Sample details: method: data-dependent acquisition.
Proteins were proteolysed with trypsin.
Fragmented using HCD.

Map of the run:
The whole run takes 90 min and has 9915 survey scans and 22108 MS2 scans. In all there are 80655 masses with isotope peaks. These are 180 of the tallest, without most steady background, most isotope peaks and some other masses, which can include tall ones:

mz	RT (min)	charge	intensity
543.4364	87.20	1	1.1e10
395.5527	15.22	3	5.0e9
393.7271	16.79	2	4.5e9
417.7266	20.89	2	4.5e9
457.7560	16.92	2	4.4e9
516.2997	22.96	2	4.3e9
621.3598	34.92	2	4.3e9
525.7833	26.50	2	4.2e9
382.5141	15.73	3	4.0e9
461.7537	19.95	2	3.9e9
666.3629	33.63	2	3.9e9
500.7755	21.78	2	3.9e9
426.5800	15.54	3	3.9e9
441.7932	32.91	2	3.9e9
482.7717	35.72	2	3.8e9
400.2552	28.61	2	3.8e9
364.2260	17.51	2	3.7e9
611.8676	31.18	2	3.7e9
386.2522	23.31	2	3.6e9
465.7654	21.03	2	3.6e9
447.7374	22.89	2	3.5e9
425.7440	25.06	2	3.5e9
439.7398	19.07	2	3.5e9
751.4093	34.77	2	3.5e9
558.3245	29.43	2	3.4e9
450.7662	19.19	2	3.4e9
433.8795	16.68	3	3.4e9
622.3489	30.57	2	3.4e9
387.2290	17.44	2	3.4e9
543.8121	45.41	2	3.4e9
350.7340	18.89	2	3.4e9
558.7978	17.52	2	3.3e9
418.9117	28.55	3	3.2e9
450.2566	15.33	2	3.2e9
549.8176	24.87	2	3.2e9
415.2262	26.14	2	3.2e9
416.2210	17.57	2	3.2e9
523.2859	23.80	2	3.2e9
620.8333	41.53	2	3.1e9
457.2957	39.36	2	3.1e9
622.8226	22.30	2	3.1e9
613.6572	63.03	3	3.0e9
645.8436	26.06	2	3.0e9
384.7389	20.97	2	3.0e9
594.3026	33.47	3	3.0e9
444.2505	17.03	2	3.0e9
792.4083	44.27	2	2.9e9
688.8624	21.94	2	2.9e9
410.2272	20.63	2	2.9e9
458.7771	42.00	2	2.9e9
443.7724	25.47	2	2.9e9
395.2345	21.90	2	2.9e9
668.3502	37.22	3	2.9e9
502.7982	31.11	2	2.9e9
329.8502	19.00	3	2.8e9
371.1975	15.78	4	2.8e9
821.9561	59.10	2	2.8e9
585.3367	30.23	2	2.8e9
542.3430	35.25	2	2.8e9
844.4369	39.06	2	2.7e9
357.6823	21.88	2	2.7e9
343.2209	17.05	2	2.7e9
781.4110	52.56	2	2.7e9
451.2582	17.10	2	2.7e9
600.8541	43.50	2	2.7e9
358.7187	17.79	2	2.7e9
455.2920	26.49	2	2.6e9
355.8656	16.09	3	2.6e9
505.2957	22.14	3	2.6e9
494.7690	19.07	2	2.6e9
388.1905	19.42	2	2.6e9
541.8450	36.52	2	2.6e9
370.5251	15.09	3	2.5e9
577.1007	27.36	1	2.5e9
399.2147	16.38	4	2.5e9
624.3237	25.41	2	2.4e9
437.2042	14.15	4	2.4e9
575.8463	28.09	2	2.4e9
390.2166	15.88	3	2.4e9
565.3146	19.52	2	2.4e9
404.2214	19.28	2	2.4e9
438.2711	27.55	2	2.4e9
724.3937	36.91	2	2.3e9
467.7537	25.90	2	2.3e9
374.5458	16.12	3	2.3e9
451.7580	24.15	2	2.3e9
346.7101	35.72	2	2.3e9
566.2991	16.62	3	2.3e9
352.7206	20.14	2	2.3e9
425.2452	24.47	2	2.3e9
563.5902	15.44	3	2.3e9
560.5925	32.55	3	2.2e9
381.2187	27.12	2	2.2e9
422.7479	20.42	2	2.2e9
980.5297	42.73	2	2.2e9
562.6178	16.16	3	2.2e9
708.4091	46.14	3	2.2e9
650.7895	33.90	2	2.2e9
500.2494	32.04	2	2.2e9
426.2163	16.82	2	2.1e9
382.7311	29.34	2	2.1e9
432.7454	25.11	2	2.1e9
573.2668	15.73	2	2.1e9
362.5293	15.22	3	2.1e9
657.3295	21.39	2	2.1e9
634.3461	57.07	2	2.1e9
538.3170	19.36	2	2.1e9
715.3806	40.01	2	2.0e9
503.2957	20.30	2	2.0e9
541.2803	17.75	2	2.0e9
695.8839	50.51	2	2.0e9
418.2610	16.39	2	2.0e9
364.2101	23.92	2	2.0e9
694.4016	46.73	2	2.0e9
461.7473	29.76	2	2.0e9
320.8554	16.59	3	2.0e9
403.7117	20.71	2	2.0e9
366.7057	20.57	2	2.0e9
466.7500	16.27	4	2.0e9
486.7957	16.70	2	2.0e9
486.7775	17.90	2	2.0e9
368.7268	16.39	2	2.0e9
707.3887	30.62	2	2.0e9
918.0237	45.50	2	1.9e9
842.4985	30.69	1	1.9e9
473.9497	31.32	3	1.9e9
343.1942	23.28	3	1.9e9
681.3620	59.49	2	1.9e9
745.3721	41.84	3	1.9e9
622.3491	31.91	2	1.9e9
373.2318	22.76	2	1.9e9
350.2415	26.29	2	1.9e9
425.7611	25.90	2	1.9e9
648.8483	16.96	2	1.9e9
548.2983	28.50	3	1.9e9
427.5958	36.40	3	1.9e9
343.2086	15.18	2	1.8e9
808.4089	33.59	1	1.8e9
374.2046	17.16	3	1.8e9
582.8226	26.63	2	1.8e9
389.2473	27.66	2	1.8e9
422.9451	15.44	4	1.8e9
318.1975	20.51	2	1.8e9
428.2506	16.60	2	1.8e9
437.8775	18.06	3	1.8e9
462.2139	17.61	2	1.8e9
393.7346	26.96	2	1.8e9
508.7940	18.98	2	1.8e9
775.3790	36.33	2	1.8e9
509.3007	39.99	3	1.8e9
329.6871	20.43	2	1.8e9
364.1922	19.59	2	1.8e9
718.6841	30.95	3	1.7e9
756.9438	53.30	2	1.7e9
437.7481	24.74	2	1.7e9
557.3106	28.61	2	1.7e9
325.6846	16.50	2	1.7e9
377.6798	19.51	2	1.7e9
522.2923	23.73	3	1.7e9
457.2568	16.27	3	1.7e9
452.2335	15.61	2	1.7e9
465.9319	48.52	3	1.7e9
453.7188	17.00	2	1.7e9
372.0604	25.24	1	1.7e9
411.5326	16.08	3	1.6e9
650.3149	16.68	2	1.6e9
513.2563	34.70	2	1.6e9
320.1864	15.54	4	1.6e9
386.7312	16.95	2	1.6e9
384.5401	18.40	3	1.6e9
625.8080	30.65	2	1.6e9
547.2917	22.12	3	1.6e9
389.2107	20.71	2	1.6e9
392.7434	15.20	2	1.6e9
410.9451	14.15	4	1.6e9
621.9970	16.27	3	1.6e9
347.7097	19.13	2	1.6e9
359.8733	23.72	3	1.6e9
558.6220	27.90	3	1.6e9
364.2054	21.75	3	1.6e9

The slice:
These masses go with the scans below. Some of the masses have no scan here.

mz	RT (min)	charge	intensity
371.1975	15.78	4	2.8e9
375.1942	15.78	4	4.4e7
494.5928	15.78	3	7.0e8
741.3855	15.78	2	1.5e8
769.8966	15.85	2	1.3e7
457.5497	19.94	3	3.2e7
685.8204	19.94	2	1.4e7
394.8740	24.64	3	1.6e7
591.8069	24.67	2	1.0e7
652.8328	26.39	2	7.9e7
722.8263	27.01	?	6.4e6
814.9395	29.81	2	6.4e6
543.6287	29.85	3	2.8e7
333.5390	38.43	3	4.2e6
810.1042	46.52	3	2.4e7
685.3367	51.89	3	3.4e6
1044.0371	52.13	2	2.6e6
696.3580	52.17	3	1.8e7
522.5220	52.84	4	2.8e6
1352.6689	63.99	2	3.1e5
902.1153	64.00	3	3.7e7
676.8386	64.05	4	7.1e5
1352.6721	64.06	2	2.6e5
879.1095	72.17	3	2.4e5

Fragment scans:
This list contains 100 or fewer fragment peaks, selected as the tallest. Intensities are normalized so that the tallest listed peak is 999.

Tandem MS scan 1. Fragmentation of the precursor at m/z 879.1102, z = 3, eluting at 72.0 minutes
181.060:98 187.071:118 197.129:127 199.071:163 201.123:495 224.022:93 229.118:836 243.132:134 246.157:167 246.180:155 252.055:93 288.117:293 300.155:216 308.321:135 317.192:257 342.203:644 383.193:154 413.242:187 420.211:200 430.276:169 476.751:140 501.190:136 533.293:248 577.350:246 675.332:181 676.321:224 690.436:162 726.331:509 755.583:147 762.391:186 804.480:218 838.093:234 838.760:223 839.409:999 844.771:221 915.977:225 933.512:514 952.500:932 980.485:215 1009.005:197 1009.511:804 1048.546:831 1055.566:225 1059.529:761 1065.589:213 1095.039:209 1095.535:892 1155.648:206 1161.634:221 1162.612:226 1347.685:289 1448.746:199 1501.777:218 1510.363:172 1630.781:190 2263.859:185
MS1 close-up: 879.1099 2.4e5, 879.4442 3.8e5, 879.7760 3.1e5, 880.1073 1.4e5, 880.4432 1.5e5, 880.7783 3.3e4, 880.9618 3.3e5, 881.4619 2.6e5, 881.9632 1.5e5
Best match: EM[Oxidation]ALEDVLIITN[Deamidated]EVDENLFLAAR - 90%
Fragment matches: 246.157 [y2] | 317.192 [y3] | 430.276 [y4] | 577.350 [y5] | 690.436 [y6] | 804.480 [y7] | 933.512 [y8] | 1048.546 [y9]

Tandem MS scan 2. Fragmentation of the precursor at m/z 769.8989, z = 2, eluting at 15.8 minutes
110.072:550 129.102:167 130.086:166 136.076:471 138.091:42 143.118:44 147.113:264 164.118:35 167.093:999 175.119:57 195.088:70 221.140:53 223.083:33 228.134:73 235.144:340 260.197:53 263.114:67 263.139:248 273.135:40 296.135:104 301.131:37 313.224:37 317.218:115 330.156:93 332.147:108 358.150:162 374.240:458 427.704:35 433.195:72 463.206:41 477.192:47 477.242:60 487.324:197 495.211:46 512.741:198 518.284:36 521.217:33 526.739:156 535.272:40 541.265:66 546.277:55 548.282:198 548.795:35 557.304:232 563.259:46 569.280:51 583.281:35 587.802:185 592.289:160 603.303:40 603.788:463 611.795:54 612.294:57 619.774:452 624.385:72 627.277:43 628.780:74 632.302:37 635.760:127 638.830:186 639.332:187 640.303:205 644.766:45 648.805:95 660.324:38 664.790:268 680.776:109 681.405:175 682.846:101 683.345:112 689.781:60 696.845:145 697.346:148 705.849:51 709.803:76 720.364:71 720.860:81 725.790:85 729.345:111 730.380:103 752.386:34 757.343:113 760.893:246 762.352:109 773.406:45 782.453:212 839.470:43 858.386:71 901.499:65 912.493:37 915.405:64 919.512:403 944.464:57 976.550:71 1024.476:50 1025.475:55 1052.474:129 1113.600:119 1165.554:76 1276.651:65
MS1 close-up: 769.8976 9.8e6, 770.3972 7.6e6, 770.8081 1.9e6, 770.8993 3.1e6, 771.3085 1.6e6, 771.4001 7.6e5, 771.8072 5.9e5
Best match: VYYH[Carbamidomethyl]HTGHIGGIK - 75%
Fragment matches: 110.072 [immonium H] | 129.102 [y1-H2O] | 130.086 [y1-NH3] | 136.076 [immonium Y] | 147.113 [y1] | 167.093 [internal GH-CO] | 195.088 [internal GH] | 228.134 [internal IGG] | 235.144 [a2] | 260.197 [y2] | 263.139 [b2] | 296.135 [internal HTG] | 317.218 [y3] | 330.156 [internal YH[Carbamidomethyl]-CO] | 332.147 [internal H[Carbamidomethyl]H] | 358.150 [internal YH[Carbamidomethyl]] | 374.240 [y4] | 433.195 [internal H[Carbamidomethyl]HT] | 487.324 [y5] | 495.211 [internal YH[Carbamidomethyl]H] | 521.217 [internal YYH[Carbamidomethyl]] | 526.739 [b8++] | 557.304 [y10++] | 583.281 [b9++] | 611.795 [b10++] | 612.294 [b10++ 13C] | 624.385 [y6] | 638.830 [y11++] | 639.332 [y11++ 13C] | 640.303 [b11++] | 681.405 [y7] | 696.845 [b12++] | 697.346 [b12++ 13C] | 720.364 [y12++] | 720.860 [y12++ 13C] | 729.345 [a5] | 757.343 [b5] | 760.893 [prec-H2O++] | 782.453 [y8] | 858.386 [b6] | 901.499 [y9-H2O] | 915.405 [b7] | 919.512 [y9] | 1024.476 [a8] | 1025.475 [a8 13C] | 1052.474 [b8] | 1113.600 [y10] | 1165.554 [b9] | 1276.651 [y11]

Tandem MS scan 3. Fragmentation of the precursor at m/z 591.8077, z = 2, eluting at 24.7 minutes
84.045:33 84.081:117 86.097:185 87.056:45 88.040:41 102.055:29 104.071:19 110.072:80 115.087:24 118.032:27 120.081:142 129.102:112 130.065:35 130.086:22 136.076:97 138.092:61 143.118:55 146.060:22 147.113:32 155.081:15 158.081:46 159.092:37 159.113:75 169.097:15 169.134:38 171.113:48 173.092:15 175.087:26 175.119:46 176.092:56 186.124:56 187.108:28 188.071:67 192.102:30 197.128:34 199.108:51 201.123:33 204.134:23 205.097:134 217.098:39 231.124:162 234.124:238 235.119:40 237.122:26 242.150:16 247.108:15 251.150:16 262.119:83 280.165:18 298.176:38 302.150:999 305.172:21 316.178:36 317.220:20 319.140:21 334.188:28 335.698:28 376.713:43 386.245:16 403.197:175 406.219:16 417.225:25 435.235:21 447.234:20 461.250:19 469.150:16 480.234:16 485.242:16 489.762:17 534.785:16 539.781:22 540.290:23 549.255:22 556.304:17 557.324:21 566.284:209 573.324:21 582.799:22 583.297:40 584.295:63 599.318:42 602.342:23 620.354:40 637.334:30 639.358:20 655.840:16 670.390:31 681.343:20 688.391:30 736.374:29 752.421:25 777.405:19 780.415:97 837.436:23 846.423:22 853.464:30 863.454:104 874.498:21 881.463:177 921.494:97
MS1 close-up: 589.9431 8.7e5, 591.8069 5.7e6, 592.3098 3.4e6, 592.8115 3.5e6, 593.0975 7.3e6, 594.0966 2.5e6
Best match: NFGKHPVTPW - 99%
Fragment matches: 84.081 [immonium K-NH3] | 87.056 [a1] | 110.072 [immonium H] | 120.081 [immonium F] | 159.092 [immonium W] | 169.134 [internal PV-CO] | 171.113 [internal TP-CO] | 186.124 [internal GK] | 197.128 [internal PV] | 199.108 [internal TP] | 201.123 [internal VT] | 205.097 [y1] | 234.124 [a2] | 235.119 [internal HP] | 262.119 [b2] | 280.165 [internal PVT-H2O] | 298.176 [internal PVT] | 302.150 [y2] | 319.140 [b3] | 334.188 [internal HPV] | 403.197 [y3] | 435.235 [internal HPVT] | 447.234 [b4] | 461.250 [y8++] | 489.762 [b9++] | 534.785 [y9++] | 566.284 [b5-H2O] | 582.799 [prec-H2O++] | 583.297 [prec-NH3++] | 584.295 [b5] | 599.318 [y5] | 681.343 [b6] | 736.374 [y6] | 752.421 [a7] | 780.415 [b7] | 853.464 [a8] | 863.454 [b8-H2O] | 881.463 [b8] | 921.494 [y8]

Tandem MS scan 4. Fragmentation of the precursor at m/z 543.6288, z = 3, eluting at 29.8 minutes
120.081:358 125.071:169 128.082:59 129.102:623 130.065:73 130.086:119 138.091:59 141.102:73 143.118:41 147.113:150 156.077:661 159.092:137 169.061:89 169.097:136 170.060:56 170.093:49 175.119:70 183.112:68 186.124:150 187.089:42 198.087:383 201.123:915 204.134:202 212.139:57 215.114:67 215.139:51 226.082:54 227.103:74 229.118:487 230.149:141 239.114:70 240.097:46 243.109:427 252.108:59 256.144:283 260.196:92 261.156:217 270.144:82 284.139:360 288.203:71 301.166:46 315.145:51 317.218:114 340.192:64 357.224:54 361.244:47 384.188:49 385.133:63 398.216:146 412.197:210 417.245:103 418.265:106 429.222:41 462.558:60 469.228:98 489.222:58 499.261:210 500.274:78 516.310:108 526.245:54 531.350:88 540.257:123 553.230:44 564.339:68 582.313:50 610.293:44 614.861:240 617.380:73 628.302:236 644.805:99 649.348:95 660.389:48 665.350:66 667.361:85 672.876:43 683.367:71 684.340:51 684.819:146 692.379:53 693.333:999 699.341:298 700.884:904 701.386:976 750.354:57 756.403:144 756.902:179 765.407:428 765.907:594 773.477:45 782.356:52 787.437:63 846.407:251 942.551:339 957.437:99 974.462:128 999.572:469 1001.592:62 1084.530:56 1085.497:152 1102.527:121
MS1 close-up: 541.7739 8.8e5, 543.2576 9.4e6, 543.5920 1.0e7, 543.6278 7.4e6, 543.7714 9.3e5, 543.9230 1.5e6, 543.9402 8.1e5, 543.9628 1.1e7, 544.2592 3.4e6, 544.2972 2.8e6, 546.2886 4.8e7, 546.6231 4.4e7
Best match: no peptide assigned

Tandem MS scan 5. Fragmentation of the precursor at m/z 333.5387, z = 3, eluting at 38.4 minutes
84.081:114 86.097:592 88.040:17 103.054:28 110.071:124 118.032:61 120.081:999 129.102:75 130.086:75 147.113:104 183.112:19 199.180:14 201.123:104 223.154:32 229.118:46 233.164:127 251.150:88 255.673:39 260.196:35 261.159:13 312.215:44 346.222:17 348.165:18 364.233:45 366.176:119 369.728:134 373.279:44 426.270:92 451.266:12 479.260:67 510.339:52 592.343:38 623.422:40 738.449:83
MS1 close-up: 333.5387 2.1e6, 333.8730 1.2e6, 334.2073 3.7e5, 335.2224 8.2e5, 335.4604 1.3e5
Best match: FIDLHLLK - 99%
Fragment matches: 84.081 [immonium K-NH3] | 86.097 [immonium L/I] | 88.040 [immonium D] | 110.071 [immonium H] | 120.081 [immonium F] | 129.102 [y1-H2O] | 130.086 [y1-NH3] | 147.113 [y1] | 201.123 [internal ID-CO] | 223.154 [internal LH-CO] | 229.118 [internal ID] | 233.164 [a2] | 251.150 [internal LH] | 255.673 [y4++] | 260.196 [y2] | 261.159 [b2] | 312.215 [y5++] | 364.233 [internal LHL] | 366.176 [internal DLH] | 369.728 [y6++] | 373.279 [y3] | 426.270 [y7++] | 479.260 [internal IDLH] | 510.339 [y4] | 623.422 [y5] | 738.449 [y6]

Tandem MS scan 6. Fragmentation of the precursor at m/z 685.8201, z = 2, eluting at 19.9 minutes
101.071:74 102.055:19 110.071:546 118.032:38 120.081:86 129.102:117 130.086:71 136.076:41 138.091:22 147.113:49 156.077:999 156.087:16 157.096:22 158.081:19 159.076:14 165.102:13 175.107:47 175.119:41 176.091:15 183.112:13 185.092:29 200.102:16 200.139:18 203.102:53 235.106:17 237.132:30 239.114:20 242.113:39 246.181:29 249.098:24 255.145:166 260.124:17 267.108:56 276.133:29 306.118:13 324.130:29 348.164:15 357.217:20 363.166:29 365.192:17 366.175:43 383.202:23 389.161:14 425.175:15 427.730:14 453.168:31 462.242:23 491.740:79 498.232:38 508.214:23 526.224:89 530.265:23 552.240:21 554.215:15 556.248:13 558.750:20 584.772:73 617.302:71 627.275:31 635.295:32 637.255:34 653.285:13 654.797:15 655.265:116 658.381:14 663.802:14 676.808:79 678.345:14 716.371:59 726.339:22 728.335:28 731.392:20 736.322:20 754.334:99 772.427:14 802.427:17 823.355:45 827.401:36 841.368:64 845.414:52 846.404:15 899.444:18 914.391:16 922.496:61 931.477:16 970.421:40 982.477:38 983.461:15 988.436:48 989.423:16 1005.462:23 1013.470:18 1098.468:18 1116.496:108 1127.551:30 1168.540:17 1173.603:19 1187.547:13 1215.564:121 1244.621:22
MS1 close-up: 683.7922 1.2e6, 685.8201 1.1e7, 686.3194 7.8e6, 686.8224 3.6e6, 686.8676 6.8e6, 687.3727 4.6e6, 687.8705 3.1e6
Best match: TTGEHEVSFQVH - 99%
Fragment matches: 101.071 [immonium Q] | 102.055 [immonium E] | 110.071 [immonium H] | 120.081 [immonium F] | 156.077 [y1] | 159.076 [internal TG] | 175.107 [a2] | 185.092 [b2-H2O] | 203.102 [b2] | 235.106 [internal SF] | 237.132 [y2-H2O] | 239.114 [internal EH-CO] | 242.113 [b3-H2O] | 249.098 [internal EH-H2O] | 255.145 [y2] | 260.124 [b3] | 267.108 [internal EH] | 276.133 [internal FQ] | 306.118 [internal GEH-H2O] | 324.130 [internal GEH] | 363.166 [internal SFQ] | 365.192 [y3-H2O] | 366.175 [y3-NH3] | 383.202 [y3] | 425.175 [internal TGEH] | 491.740 [y8++] | 498.232 [a5] | 508.214 [b5-H2O] | 526.224 [b5] | 558.750 [b10++] | 584.772 [y10++] | 617.302 [y5] | 627.275 [a6] | 635.295 [y11++] | 637.255 [b6-H2O] | 655.265 [b6] | 676.808 [prec-H2O++] | 716.371 [y6] | 726.339 [a7] | 736.322 [b7-H2O] | 754.334 [b7] | 823.355 [b8-H2O] | 827.401 [y7-H2O] | 841.368 [b8] | 845.414 [y7] | 970.421 [b9-H2O] | 982.477 [y8] | 988.436 [b9] | 1116.496 [b10] | 1168.540 [y10] | 1215.564 [b11]

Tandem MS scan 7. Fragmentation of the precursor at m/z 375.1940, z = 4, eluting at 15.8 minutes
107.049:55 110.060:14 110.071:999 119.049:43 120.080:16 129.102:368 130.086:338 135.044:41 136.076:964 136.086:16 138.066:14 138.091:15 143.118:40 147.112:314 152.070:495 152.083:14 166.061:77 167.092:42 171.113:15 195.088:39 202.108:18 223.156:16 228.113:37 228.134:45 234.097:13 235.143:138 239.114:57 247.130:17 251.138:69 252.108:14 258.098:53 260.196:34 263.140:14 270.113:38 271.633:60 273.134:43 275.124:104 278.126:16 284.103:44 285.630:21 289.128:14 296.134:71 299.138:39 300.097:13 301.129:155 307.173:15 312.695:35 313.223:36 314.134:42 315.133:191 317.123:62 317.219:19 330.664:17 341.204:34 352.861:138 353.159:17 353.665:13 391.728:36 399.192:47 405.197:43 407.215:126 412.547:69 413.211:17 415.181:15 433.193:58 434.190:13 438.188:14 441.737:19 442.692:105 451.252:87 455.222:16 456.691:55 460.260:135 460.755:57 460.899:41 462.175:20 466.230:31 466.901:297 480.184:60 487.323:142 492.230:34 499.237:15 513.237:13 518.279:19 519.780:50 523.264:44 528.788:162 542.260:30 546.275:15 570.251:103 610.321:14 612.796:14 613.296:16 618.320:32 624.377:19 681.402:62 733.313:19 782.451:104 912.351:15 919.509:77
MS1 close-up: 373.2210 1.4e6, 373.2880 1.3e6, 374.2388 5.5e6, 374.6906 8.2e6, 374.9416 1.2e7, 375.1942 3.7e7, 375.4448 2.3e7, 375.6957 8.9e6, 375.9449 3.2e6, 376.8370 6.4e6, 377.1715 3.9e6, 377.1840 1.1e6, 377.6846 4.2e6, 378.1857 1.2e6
Best match: not identified

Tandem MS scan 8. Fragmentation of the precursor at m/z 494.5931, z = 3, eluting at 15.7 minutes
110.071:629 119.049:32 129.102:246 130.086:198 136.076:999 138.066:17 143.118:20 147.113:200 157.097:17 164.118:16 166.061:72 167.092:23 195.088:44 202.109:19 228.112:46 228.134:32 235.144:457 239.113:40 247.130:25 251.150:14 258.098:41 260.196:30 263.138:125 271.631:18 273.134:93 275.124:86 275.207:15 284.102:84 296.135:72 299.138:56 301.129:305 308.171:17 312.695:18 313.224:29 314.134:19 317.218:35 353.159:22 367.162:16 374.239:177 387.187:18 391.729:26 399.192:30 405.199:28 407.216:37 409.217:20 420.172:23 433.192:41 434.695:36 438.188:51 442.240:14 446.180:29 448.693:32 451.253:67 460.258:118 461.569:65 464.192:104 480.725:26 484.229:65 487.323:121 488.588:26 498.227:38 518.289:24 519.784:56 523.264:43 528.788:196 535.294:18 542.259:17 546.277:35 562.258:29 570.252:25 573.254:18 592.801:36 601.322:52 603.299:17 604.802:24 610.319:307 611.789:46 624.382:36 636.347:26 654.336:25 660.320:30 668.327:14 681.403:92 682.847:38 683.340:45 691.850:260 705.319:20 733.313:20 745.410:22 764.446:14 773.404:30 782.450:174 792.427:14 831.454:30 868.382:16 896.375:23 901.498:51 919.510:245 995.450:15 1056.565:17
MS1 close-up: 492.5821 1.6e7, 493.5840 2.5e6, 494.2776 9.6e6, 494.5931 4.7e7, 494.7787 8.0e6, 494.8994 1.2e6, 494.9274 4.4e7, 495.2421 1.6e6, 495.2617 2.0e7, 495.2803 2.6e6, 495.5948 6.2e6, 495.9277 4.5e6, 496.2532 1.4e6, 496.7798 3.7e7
Best match: VYYHHTGHIGGIK - 99%
Fragment matches: 110.071 [immonium H] | 129.102 [y1-H2O] | 130.086 [y1-NH3] | 136.076 [immonium Y] | 147.113 [y1] | 167.092 [internal GH-CO] | 195.088 [internal GH] | 228.134 [internal IGG] | 235.144 [a2] | 239.113 [internal HT] | 247.130 [internal HH-CO] | 251.150 [internal HI] | 260.196 [y2] | 263.138 [b2] | 273.134 [internal YH-CO] | 275.124 [internal HH] | 296.135 [internal HTG] | 301.129 [internal YH] | 308.171 [internal GHI] | 312.695 [y6++] | 317.218 [y3] | 374.239 [y4] | 391.729 [y8++] | 407.216 [y11+++] | 409.217 [internal TGHI] | 433.192 [internal HHTG] | 438.188 [internal YHH] | 451.253 [y9-H2O++] | 460.258 [y9++] | 461.569 [y12+++] | 464.192 [internal YYH] | 487.323 [y5] | 488.588 [prec-H2O+++] | 498.227 [b8++] | 519.784 [y10-H2O++] | 528.788 [y10++] | 610.319 [y11++] | 611.789 [b11++] | 624.382 [y6] | 668.327 [b12++] | 681.403 [y7] | 682.847 [y12-H2O++] | 683.340 [y12-NH3++] | 691.850 [y12++] | 764.446 [y8-H2O] | 782.450 [y8] | 901.498 [y9-H2O] | 919.510 [y9] | 995.450 [b8] | 1056.565 [y10]

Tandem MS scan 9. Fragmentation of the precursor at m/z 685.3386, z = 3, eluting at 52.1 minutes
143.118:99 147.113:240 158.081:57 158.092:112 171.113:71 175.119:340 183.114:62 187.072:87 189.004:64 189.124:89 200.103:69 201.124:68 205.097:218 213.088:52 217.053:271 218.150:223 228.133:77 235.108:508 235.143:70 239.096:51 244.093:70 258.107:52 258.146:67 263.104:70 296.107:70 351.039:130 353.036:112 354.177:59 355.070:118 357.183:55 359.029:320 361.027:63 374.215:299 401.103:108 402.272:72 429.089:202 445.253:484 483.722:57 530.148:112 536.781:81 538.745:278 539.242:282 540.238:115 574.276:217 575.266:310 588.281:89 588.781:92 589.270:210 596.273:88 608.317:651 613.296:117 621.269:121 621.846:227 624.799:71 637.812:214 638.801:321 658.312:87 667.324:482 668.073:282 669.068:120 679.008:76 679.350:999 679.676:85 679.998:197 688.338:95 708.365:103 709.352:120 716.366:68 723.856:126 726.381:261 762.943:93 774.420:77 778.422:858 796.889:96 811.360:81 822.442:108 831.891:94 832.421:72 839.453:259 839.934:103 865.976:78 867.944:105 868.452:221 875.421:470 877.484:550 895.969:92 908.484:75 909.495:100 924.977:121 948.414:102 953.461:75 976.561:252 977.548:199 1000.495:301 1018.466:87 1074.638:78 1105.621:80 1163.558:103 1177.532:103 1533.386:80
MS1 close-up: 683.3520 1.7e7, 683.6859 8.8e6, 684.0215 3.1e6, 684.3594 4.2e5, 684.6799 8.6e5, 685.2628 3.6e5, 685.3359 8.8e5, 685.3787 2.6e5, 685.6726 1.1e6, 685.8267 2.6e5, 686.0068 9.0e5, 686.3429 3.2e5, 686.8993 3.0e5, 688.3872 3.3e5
Best match: DFNEALVHQVVVAYAAGAR with an aluminium ion in place of three protons (+23.958 Da) (unlocalised) - 90%
Fragment matches: 158.092 [y1-NH3] | 175.119 [y1] | 200.103 [internal AAG] | 357.183 [y4-NH3] | 374.215 [y4] | 401.103 [b3] | 445.253 [y5] | 530.148 [b4] | 589.270 [b10++] | 608.317 [y6] | 638.801 [b11++] | 679.350 [y7] | 679.676 [prec-NH3+++] | 688.338 [b12++] | 723.856 [b13++] | 762.943 [y15++] | 778.422 [y8] | 831.891 [b15-H2O++] | 877.484 [y9] | 976.561 [y10] | 1177.532 [b10]

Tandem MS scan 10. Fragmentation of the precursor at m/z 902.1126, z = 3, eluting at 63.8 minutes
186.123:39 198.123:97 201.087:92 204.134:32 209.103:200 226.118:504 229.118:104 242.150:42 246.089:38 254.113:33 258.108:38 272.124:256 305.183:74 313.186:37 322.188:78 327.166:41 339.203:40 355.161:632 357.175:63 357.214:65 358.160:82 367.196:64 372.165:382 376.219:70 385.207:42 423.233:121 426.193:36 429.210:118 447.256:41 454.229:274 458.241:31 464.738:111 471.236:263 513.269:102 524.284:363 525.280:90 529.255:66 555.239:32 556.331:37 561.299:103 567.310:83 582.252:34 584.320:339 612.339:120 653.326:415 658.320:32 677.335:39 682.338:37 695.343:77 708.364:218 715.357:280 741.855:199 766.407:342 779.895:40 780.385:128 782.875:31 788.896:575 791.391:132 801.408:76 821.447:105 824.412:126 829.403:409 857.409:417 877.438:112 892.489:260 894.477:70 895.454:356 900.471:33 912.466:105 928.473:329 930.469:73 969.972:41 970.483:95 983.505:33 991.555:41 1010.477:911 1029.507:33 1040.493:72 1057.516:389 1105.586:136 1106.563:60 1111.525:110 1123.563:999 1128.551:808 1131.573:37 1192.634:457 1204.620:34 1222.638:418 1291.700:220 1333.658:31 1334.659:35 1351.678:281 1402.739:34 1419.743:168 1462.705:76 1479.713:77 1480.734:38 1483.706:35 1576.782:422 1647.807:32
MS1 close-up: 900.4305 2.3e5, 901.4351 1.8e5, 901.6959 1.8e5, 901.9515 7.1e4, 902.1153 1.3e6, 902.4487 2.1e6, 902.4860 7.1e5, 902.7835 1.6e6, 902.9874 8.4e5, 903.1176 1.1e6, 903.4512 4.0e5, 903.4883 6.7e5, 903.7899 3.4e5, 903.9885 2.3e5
Best match: AHYVLMNVEAPQEVIDELETTFR - 99%
Fragment matches: 198.123 [internal PQ-CO] | 201.087 [internal EA] | 209.103 [b2] | 226.118 [internal PQ] | 229.118 [internal VE] | 246.089 [internal MN] | 258.108 [internal QE] | 322.188 [y2] | 327.166 [y5++] | 355.161 [internal PQE] | 357.175 [internal QEV] | 358.160 [internal IDE] | 372.165 [b3] | 423.233 [y3] | 454.229 [internal PQEV] | 458.241 [internal VLMN] | 464.738 [b8++] | 471.236 [b4] | 524.284 [y4] | 529.255 [b9++] | 567.310 [internal PQEVI] | 584.320 [b5] | 653.326 [y5] | 677.335 [b12++] | 682.338 [internal PQEVID] | 715.357 [b6] | 741.855 [b13++] | 766.407 [y6] | 779.895 [y13-H2O++] | 780.385 [y13-NH3++] | 782.875 [b14-NH3++] | 788.896 [y13++] | 791.391 [b14++] | 801.408 [a7] | 824.412 [y14++] | 829.403 [b7] | 877.438 [y7-H2O] | 895.454 [y7] | 900.471 [a8] | 928.473 [b8] | 969.972 [b17++] | 1010.477 [y8] | 1040.493 [b9-NH3] | 1057.516 [b9] | 1111.525 [b10-NH3] | 1123.563 [y9] | 1128.551 [b10] | 1204.620 [y10-H2O] | 1222.638 [y10] | 1333.658 [y11-H2O] | 1334.659 [y11-NH3] | 1351.678 [y11] | 1462.705 [y12-NH3] | 1576.782 [y13] | 1647.807 [y14]

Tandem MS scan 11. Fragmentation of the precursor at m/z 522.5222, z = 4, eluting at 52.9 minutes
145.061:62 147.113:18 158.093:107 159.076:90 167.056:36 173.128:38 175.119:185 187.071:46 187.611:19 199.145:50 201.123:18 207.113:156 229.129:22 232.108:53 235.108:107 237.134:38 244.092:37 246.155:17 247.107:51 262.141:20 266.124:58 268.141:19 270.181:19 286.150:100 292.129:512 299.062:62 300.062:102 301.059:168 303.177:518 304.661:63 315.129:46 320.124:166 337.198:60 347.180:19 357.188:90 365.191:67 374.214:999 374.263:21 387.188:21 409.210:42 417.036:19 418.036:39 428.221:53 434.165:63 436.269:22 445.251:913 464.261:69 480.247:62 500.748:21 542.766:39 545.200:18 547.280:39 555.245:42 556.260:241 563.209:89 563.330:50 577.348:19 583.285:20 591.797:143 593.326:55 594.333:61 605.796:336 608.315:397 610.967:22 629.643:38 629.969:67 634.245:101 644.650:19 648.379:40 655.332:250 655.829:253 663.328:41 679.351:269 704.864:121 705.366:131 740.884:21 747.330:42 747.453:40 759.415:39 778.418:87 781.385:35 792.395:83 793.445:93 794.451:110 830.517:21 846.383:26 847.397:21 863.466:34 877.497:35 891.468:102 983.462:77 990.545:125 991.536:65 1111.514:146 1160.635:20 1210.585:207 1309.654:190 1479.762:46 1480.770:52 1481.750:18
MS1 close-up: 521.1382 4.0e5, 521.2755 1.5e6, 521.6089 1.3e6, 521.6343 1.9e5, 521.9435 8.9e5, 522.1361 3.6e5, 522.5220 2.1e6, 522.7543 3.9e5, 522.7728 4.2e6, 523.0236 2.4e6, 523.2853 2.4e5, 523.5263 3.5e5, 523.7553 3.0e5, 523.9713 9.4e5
Compared with scan 9, this peptide measures about 33.07 Da heavier. The peaks in common include scan 9's y1, y4, y5, y6, y7 and y8. Shifted by that mass, divided by the ion's charge: that scan's b3 to 434.165, b4 to 563.209, b10 to 1210.585, b10++ to 605.796, b11++ to 655.332.
Best match: [Carbamidomethyl]-DFNEALVHQVVVAYAAGAR - 50%; alternatively D[Carbamidomethyl]FNEALVHQVVVAYAAGAR - 20%
Same sequence; the site is what is uncertain.
Fragment matches under the best match: 145.061 [a1] | 158.093 [y1-NH3] | 175.119 [y1] | 187.611 [y4++] | 199.145 [internal VV] | 207.113 [internal AY-CO] | 229.129 [y2-NH3] | 235.108 [internal AY] | 237.134 [internal VH] | 244.092 [internal NE] | 246.155 [y2] | 266.124 [internal HQ] | 270.181 [internal VVA] | 286.150 [y3-NH3] | 292.129 [a2] | 303.177 [y3] | 304.661 [y6++] | 315.129 [internal NEA] | 320.124 [b2] | 357.188 [y4-NH3] | 365.191 [internal VHQ] | 374.214 [y4] | 428.221 [y5-NH3] | 434.165 [b3] | 445.251 [y5] | 464.261 [internal VHQV] | 545.200 [b4-H2O] | 556.260 [b9++] | 563.209 [b4] | 605.796 [b10++] | 608.315 [y6] | 634.245 [b5] | 655.332 [b11++] | 655.829 [b11++ 13C] | 679.351 [y7] | 704.864 [b12++] | 705.366 [b12++ 13C] | 747.330 [b6] | 778.418 [y8] | 983.462 [b8] | 1111.514 [b9] | 1210.585 [b10] | 1309.654 [b11] | 1479.762 [b13] | 1480.770 [b13 13C]

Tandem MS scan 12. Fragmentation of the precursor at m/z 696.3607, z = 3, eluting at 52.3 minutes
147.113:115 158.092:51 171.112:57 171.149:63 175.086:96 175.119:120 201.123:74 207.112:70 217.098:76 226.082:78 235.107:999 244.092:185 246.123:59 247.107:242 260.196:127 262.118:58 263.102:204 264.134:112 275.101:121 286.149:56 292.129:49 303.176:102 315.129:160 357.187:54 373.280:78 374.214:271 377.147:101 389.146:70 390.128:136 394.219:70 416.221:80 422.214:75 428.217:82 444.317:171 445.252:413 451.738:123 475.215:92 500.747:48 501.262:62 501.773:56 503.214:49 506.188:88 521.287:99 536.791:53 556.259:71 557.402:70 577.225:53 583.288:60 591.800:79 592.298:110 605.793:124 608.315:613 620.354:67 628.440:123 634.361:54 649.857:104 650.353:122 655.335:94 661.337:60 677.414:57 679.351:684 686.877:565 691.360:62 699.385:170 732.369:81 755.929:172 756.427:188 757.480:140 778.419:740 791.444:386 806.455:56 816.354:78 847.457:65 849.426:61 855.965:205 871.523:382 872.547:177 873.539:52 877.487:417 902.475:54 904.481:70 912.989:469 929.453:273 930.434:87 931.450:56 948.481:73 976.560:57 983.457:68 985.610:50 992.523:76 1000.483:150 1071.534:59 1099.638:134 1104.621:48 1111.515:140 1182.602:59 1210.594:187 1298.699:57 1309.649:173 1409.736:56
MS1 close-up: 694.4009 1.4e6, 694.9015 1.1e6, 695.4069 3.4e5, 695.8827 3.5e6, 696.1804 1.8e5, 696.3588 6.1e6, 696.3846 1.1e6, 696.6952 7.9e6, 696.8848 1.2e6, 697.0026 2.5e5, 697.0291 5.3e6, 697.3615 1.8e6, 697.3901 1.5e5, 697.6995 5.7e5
Compared with scan 9, this peptide measures about 33.07 Da heavier. Recurring here: scan 9's y1, y4, y5, y6, y7, y8, y9 and y10. Shifted by that mass, divided by the ion's charge: that scan's b10 to 1210.594, b10++ to 605.793, b11++ to 655.335.
Best match: DFNEALVH[Carbamidomethyl]QVVVAYAAGAR - 90%
Fragment matches: 158.092 [y1-NH3] | 171.112 [internal VA] | 175.119 [y1] | 226.082 [internal NE-H2O] | 235.107 [a2] | 244.092 [internal NE] | 262.118 [internal FN] | 263.102 [b2] | 286.149 [y3-NH3] | 303.176 [y3] | 315.129 [internal NEA] | 357.187 [y4-NH3] | 374.214 [y4] | 377.147 [b3] | 422.214 [internal VH[Carbamidomethyl]Q] | 428.217 [internal NEAL] | 445.252 [y5] | 506.188 [b4] | 556.259 [b9++] | 577.225 [b5] | 605.793 [b10++] | 608.315 [y6] | 649.857 [y12++] | 650.353 [y12++ 13C] | 655.335 [b11++] | 679.351 [y7] | 699.385 [y13++] | 755.929 [y14++] | 756.427 [y14++ 13C] | 778.419 [y8] | 791.444 [y15++] | 847.457 [y16-NH3++] | 855.965 [y16++] | 877.487 [y9] | 904.481 [y17-NH3++] | 912.989 [y17++] | 976.560 [y10] | 983.457 [b8] | 1104.621 [y11] | 1111.515 [b9] | 1210.594 [b10] | 1298.699 [y12] | 1309.649 [b11]

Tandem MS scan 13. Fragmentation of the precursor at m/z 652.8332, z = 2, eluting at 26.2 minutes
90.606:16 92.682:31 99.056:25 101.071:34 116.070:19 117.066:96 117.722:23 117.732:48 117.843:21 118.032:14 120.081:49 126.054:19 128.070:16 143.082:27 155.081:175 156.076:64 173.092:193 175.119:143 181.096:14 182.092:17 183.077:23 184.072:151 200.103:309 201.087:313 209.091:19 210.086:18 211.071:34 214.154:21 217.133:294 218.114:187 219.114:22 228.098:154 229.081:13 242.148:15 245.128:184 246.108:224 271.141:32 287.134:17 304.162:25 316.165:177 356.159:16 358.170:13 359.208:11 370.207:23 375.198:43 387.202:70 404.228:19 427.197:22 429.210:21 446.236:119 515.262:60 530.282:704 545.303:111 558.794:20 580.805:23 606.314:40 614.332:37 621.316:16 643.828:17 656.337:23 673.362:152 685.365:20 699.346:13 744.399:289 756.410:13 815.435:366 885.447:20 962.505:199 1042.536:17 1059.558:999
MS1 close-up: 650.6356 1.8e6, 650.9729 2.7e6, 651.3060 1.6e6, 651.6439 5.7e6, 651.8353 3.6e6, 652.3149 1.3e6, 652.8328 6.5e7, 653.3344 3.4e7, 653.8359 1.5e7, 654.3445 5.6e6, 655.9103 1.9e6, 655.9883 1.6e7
Best match: [Carbamidomethyl]-STPFAAQVAAER - 85%
Fragment matches: 101.071 [immonium Q] | 117.066 [a1] | 120.081 [immonium F] | 143.082 [internal AA] | 173.092 [internal AE-CO] | 175.119 [y1] | 183.077 [internal AE-H2O] | 200.103 [internal AQ] | 201.087 [internal AE] | 217.133 [internal PF-CO] | 218.114 [a2] | 219.114 [internal FA] | 228.098 [b2-H2O] | 242.148 [internal VAA] | 245.128 [internal PF] | 246.108 [b2] | 271.141 [internal AAQ] | 287.134 [y2-NH3] | 304.162 [y2] | 316.165 [internal PFA] | 358.170 [y3-NH3] | 370.207 [internal AAQV] | 375.198 [y3] | 387.202 [internal PFAA] | 429.210 [y4-NH3] | 446.236 [y4] | 515.262 [internal PFAAQ] | 530.282 [y10++] | 545.303 [y5] | 580.805 [y11++] | 614.332 [internal PFAAQV] | 643.828 [prec-H2O++] | 656.337 [y6-NH3] | 673.362 [y6] | 744.399 [y7] | 815.435 [y8] | 962.505 [y9] | 1042.536 [y10-NH3] | 1059.558 [y10]

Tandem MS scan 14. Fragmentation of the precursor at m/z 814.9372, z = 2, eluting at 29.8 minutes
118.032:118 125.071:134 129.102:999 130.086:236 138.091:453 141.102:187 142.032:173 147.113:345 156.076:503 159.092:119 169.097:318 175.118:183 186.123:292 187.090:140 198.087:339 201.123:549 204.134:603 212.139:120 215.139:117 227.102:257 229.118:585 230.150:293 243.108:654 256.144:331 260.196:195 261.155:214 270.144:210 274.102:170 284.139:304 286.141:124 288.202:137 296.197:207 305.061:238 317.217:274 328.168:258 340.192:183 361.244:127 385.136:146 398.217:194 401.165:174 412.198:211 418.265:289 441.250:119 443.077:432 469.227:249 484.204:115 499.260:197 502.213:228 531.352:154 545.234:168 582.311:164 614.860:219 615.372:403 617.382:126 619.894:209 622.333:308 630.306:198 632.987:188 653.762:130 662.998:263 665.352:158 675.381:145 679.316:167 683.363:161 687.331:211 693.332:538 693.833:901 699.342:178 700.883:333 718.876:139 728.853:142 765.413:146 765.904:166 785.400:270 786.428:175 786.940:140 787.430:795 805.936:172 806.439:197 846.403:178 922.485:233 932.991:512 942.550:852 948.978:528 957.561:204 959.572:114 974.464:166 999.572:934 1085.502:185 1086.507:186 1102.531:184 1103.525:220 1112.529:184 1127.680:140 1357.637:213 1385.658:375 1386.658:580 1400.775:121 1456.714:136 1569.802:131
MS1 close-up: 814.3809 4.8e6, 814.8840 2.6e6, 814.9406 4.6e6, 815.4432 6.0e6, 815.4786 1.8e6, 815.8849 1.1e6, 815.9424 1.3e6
Best match: VEGDTK[Carbamidomethyl]PELELTLK - 20%; alternatively VEGDTKPELE[Carbamidomethyl]LTLK - 15%; alternatively VEGDTKPE[Carbamidomethyl]LELTLK - 10%; alternatively VEGDTKPELELTLK[Carbamidomethyl] - 5%
Same sequence; the site is what is uncertain.
Fragment matches under the best match: 129.102 [y1-H2O] | 130.086 [y1-NH3] | 147.113 [y1] | 201.123 [a2] | 229.118 [b2] | 260.196 [y2] | 286.141 [b3] | 361.244 [y3] | 401.165 [b4] | 484.204 [b5-H2O] | 502.213 [b5] | 614.860 [y10++] | 687.331 [b6] | 700.883 [y12++] | 765.413 [y13++] | 805.936 [prec-H2O++] | 806.439 [prec-H2O++ 13C] | 942.550 [y8] | 1400.775 [y12]

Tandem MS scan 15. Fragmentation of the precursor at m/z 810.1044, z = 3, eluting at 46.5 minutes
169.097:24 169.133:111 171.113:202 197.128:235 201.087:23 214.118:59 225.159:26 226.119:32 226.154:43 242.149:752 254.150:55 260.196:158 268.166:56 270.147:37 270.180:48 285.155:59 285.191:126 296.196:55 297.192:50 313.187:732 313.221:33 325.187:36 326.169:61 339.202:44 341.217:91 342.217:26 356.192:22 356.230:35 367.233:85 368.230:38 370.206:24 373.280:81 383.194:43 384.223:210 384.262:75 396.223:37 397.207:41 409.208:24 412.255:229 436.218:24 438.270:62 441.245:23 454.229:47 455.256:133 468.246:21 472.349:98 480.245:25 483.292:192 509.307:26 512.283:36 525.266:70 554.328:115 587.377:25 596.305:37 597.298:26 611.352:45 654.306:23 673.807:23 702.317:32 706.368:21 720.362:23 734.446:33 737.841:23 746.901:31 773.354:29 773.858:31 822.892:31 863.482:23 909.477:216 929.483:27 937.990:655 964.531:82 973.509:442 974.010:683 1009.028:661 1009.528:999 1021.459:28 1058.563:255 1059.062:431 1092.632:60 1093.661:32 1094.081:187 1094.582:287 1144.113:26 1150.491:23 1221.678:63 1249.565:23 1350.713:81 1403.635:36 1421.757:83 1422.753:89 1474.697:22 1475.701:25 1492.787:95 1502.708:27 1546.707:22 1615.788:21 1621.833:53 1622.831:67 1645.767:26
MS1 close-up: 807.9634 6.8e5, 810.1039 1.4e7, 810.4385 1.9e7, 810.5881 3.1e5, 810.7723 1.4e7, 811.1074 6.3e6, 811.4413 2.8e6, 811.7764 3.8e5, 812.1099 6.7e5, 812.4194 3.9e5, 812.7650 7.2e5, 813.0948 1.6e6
Best match: unidentified

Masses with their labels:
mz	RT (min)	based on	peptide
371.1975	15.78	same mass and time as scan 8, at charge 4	VYYHHTGHIGGIK
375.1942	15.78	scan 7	unlabelled
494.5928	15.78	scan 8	VYYHHTGHIGGIK
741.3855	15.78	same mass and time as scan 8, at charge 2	VYYHHTGHIGGIK
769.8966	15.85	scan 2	VYYH[Carbamidomethyl]HTGHIGGIK (uncertain)
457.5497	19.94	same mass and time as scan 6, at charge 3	TTGEHEVSFQVH
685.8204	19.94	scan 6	TTGEHEVSFQVH
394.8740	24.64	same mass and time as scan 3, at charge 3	NFGKHPVTPW
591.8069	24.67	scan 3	NFGKHPVTPW
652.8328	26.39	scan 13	[Carbamidomethyl]-STPFAAQVAAER
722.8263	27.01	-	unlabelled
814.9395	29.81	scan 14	VEGDTK[Carbamidomethyl]PELELTLK (only a guess)
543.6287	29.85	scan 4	unlabelled
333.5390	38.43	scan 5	FIDLHLLK
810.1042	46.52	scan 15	unlabelled
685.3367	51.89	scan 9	DFNEALVHQVVVAYAAGAR plus an aluminium ion in place of three protons (+23.958 Da), site not determined
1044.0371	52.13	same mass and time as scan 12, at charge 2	DFNEALVH[Carbamidomethyl]QVVVAYAAGAR
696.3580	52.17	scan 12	DFNEALVH[Carbamidomethyl]QVVVAYAAGAR
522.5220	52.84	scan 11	[Carbamidomethyl]-DFNEALVHQVVVAYAAGAR (uncertain)
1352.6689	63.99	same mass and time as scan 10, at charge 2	AHYVLMNVEAPQEVIDELETTFR
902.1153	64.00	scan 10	AHYVLMNVEAPQEVIDELETTFR
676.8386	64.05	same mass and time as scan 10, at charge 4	AHYVLMNVEAPQEVIDELETTFR
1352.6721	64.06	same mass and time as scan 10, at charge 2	AHYVLMNVEAPQEVIDELETTFR
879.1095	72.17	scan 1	EM[Oxidation]ALEDVLIITN[Deamidated]EVDENLFLAAR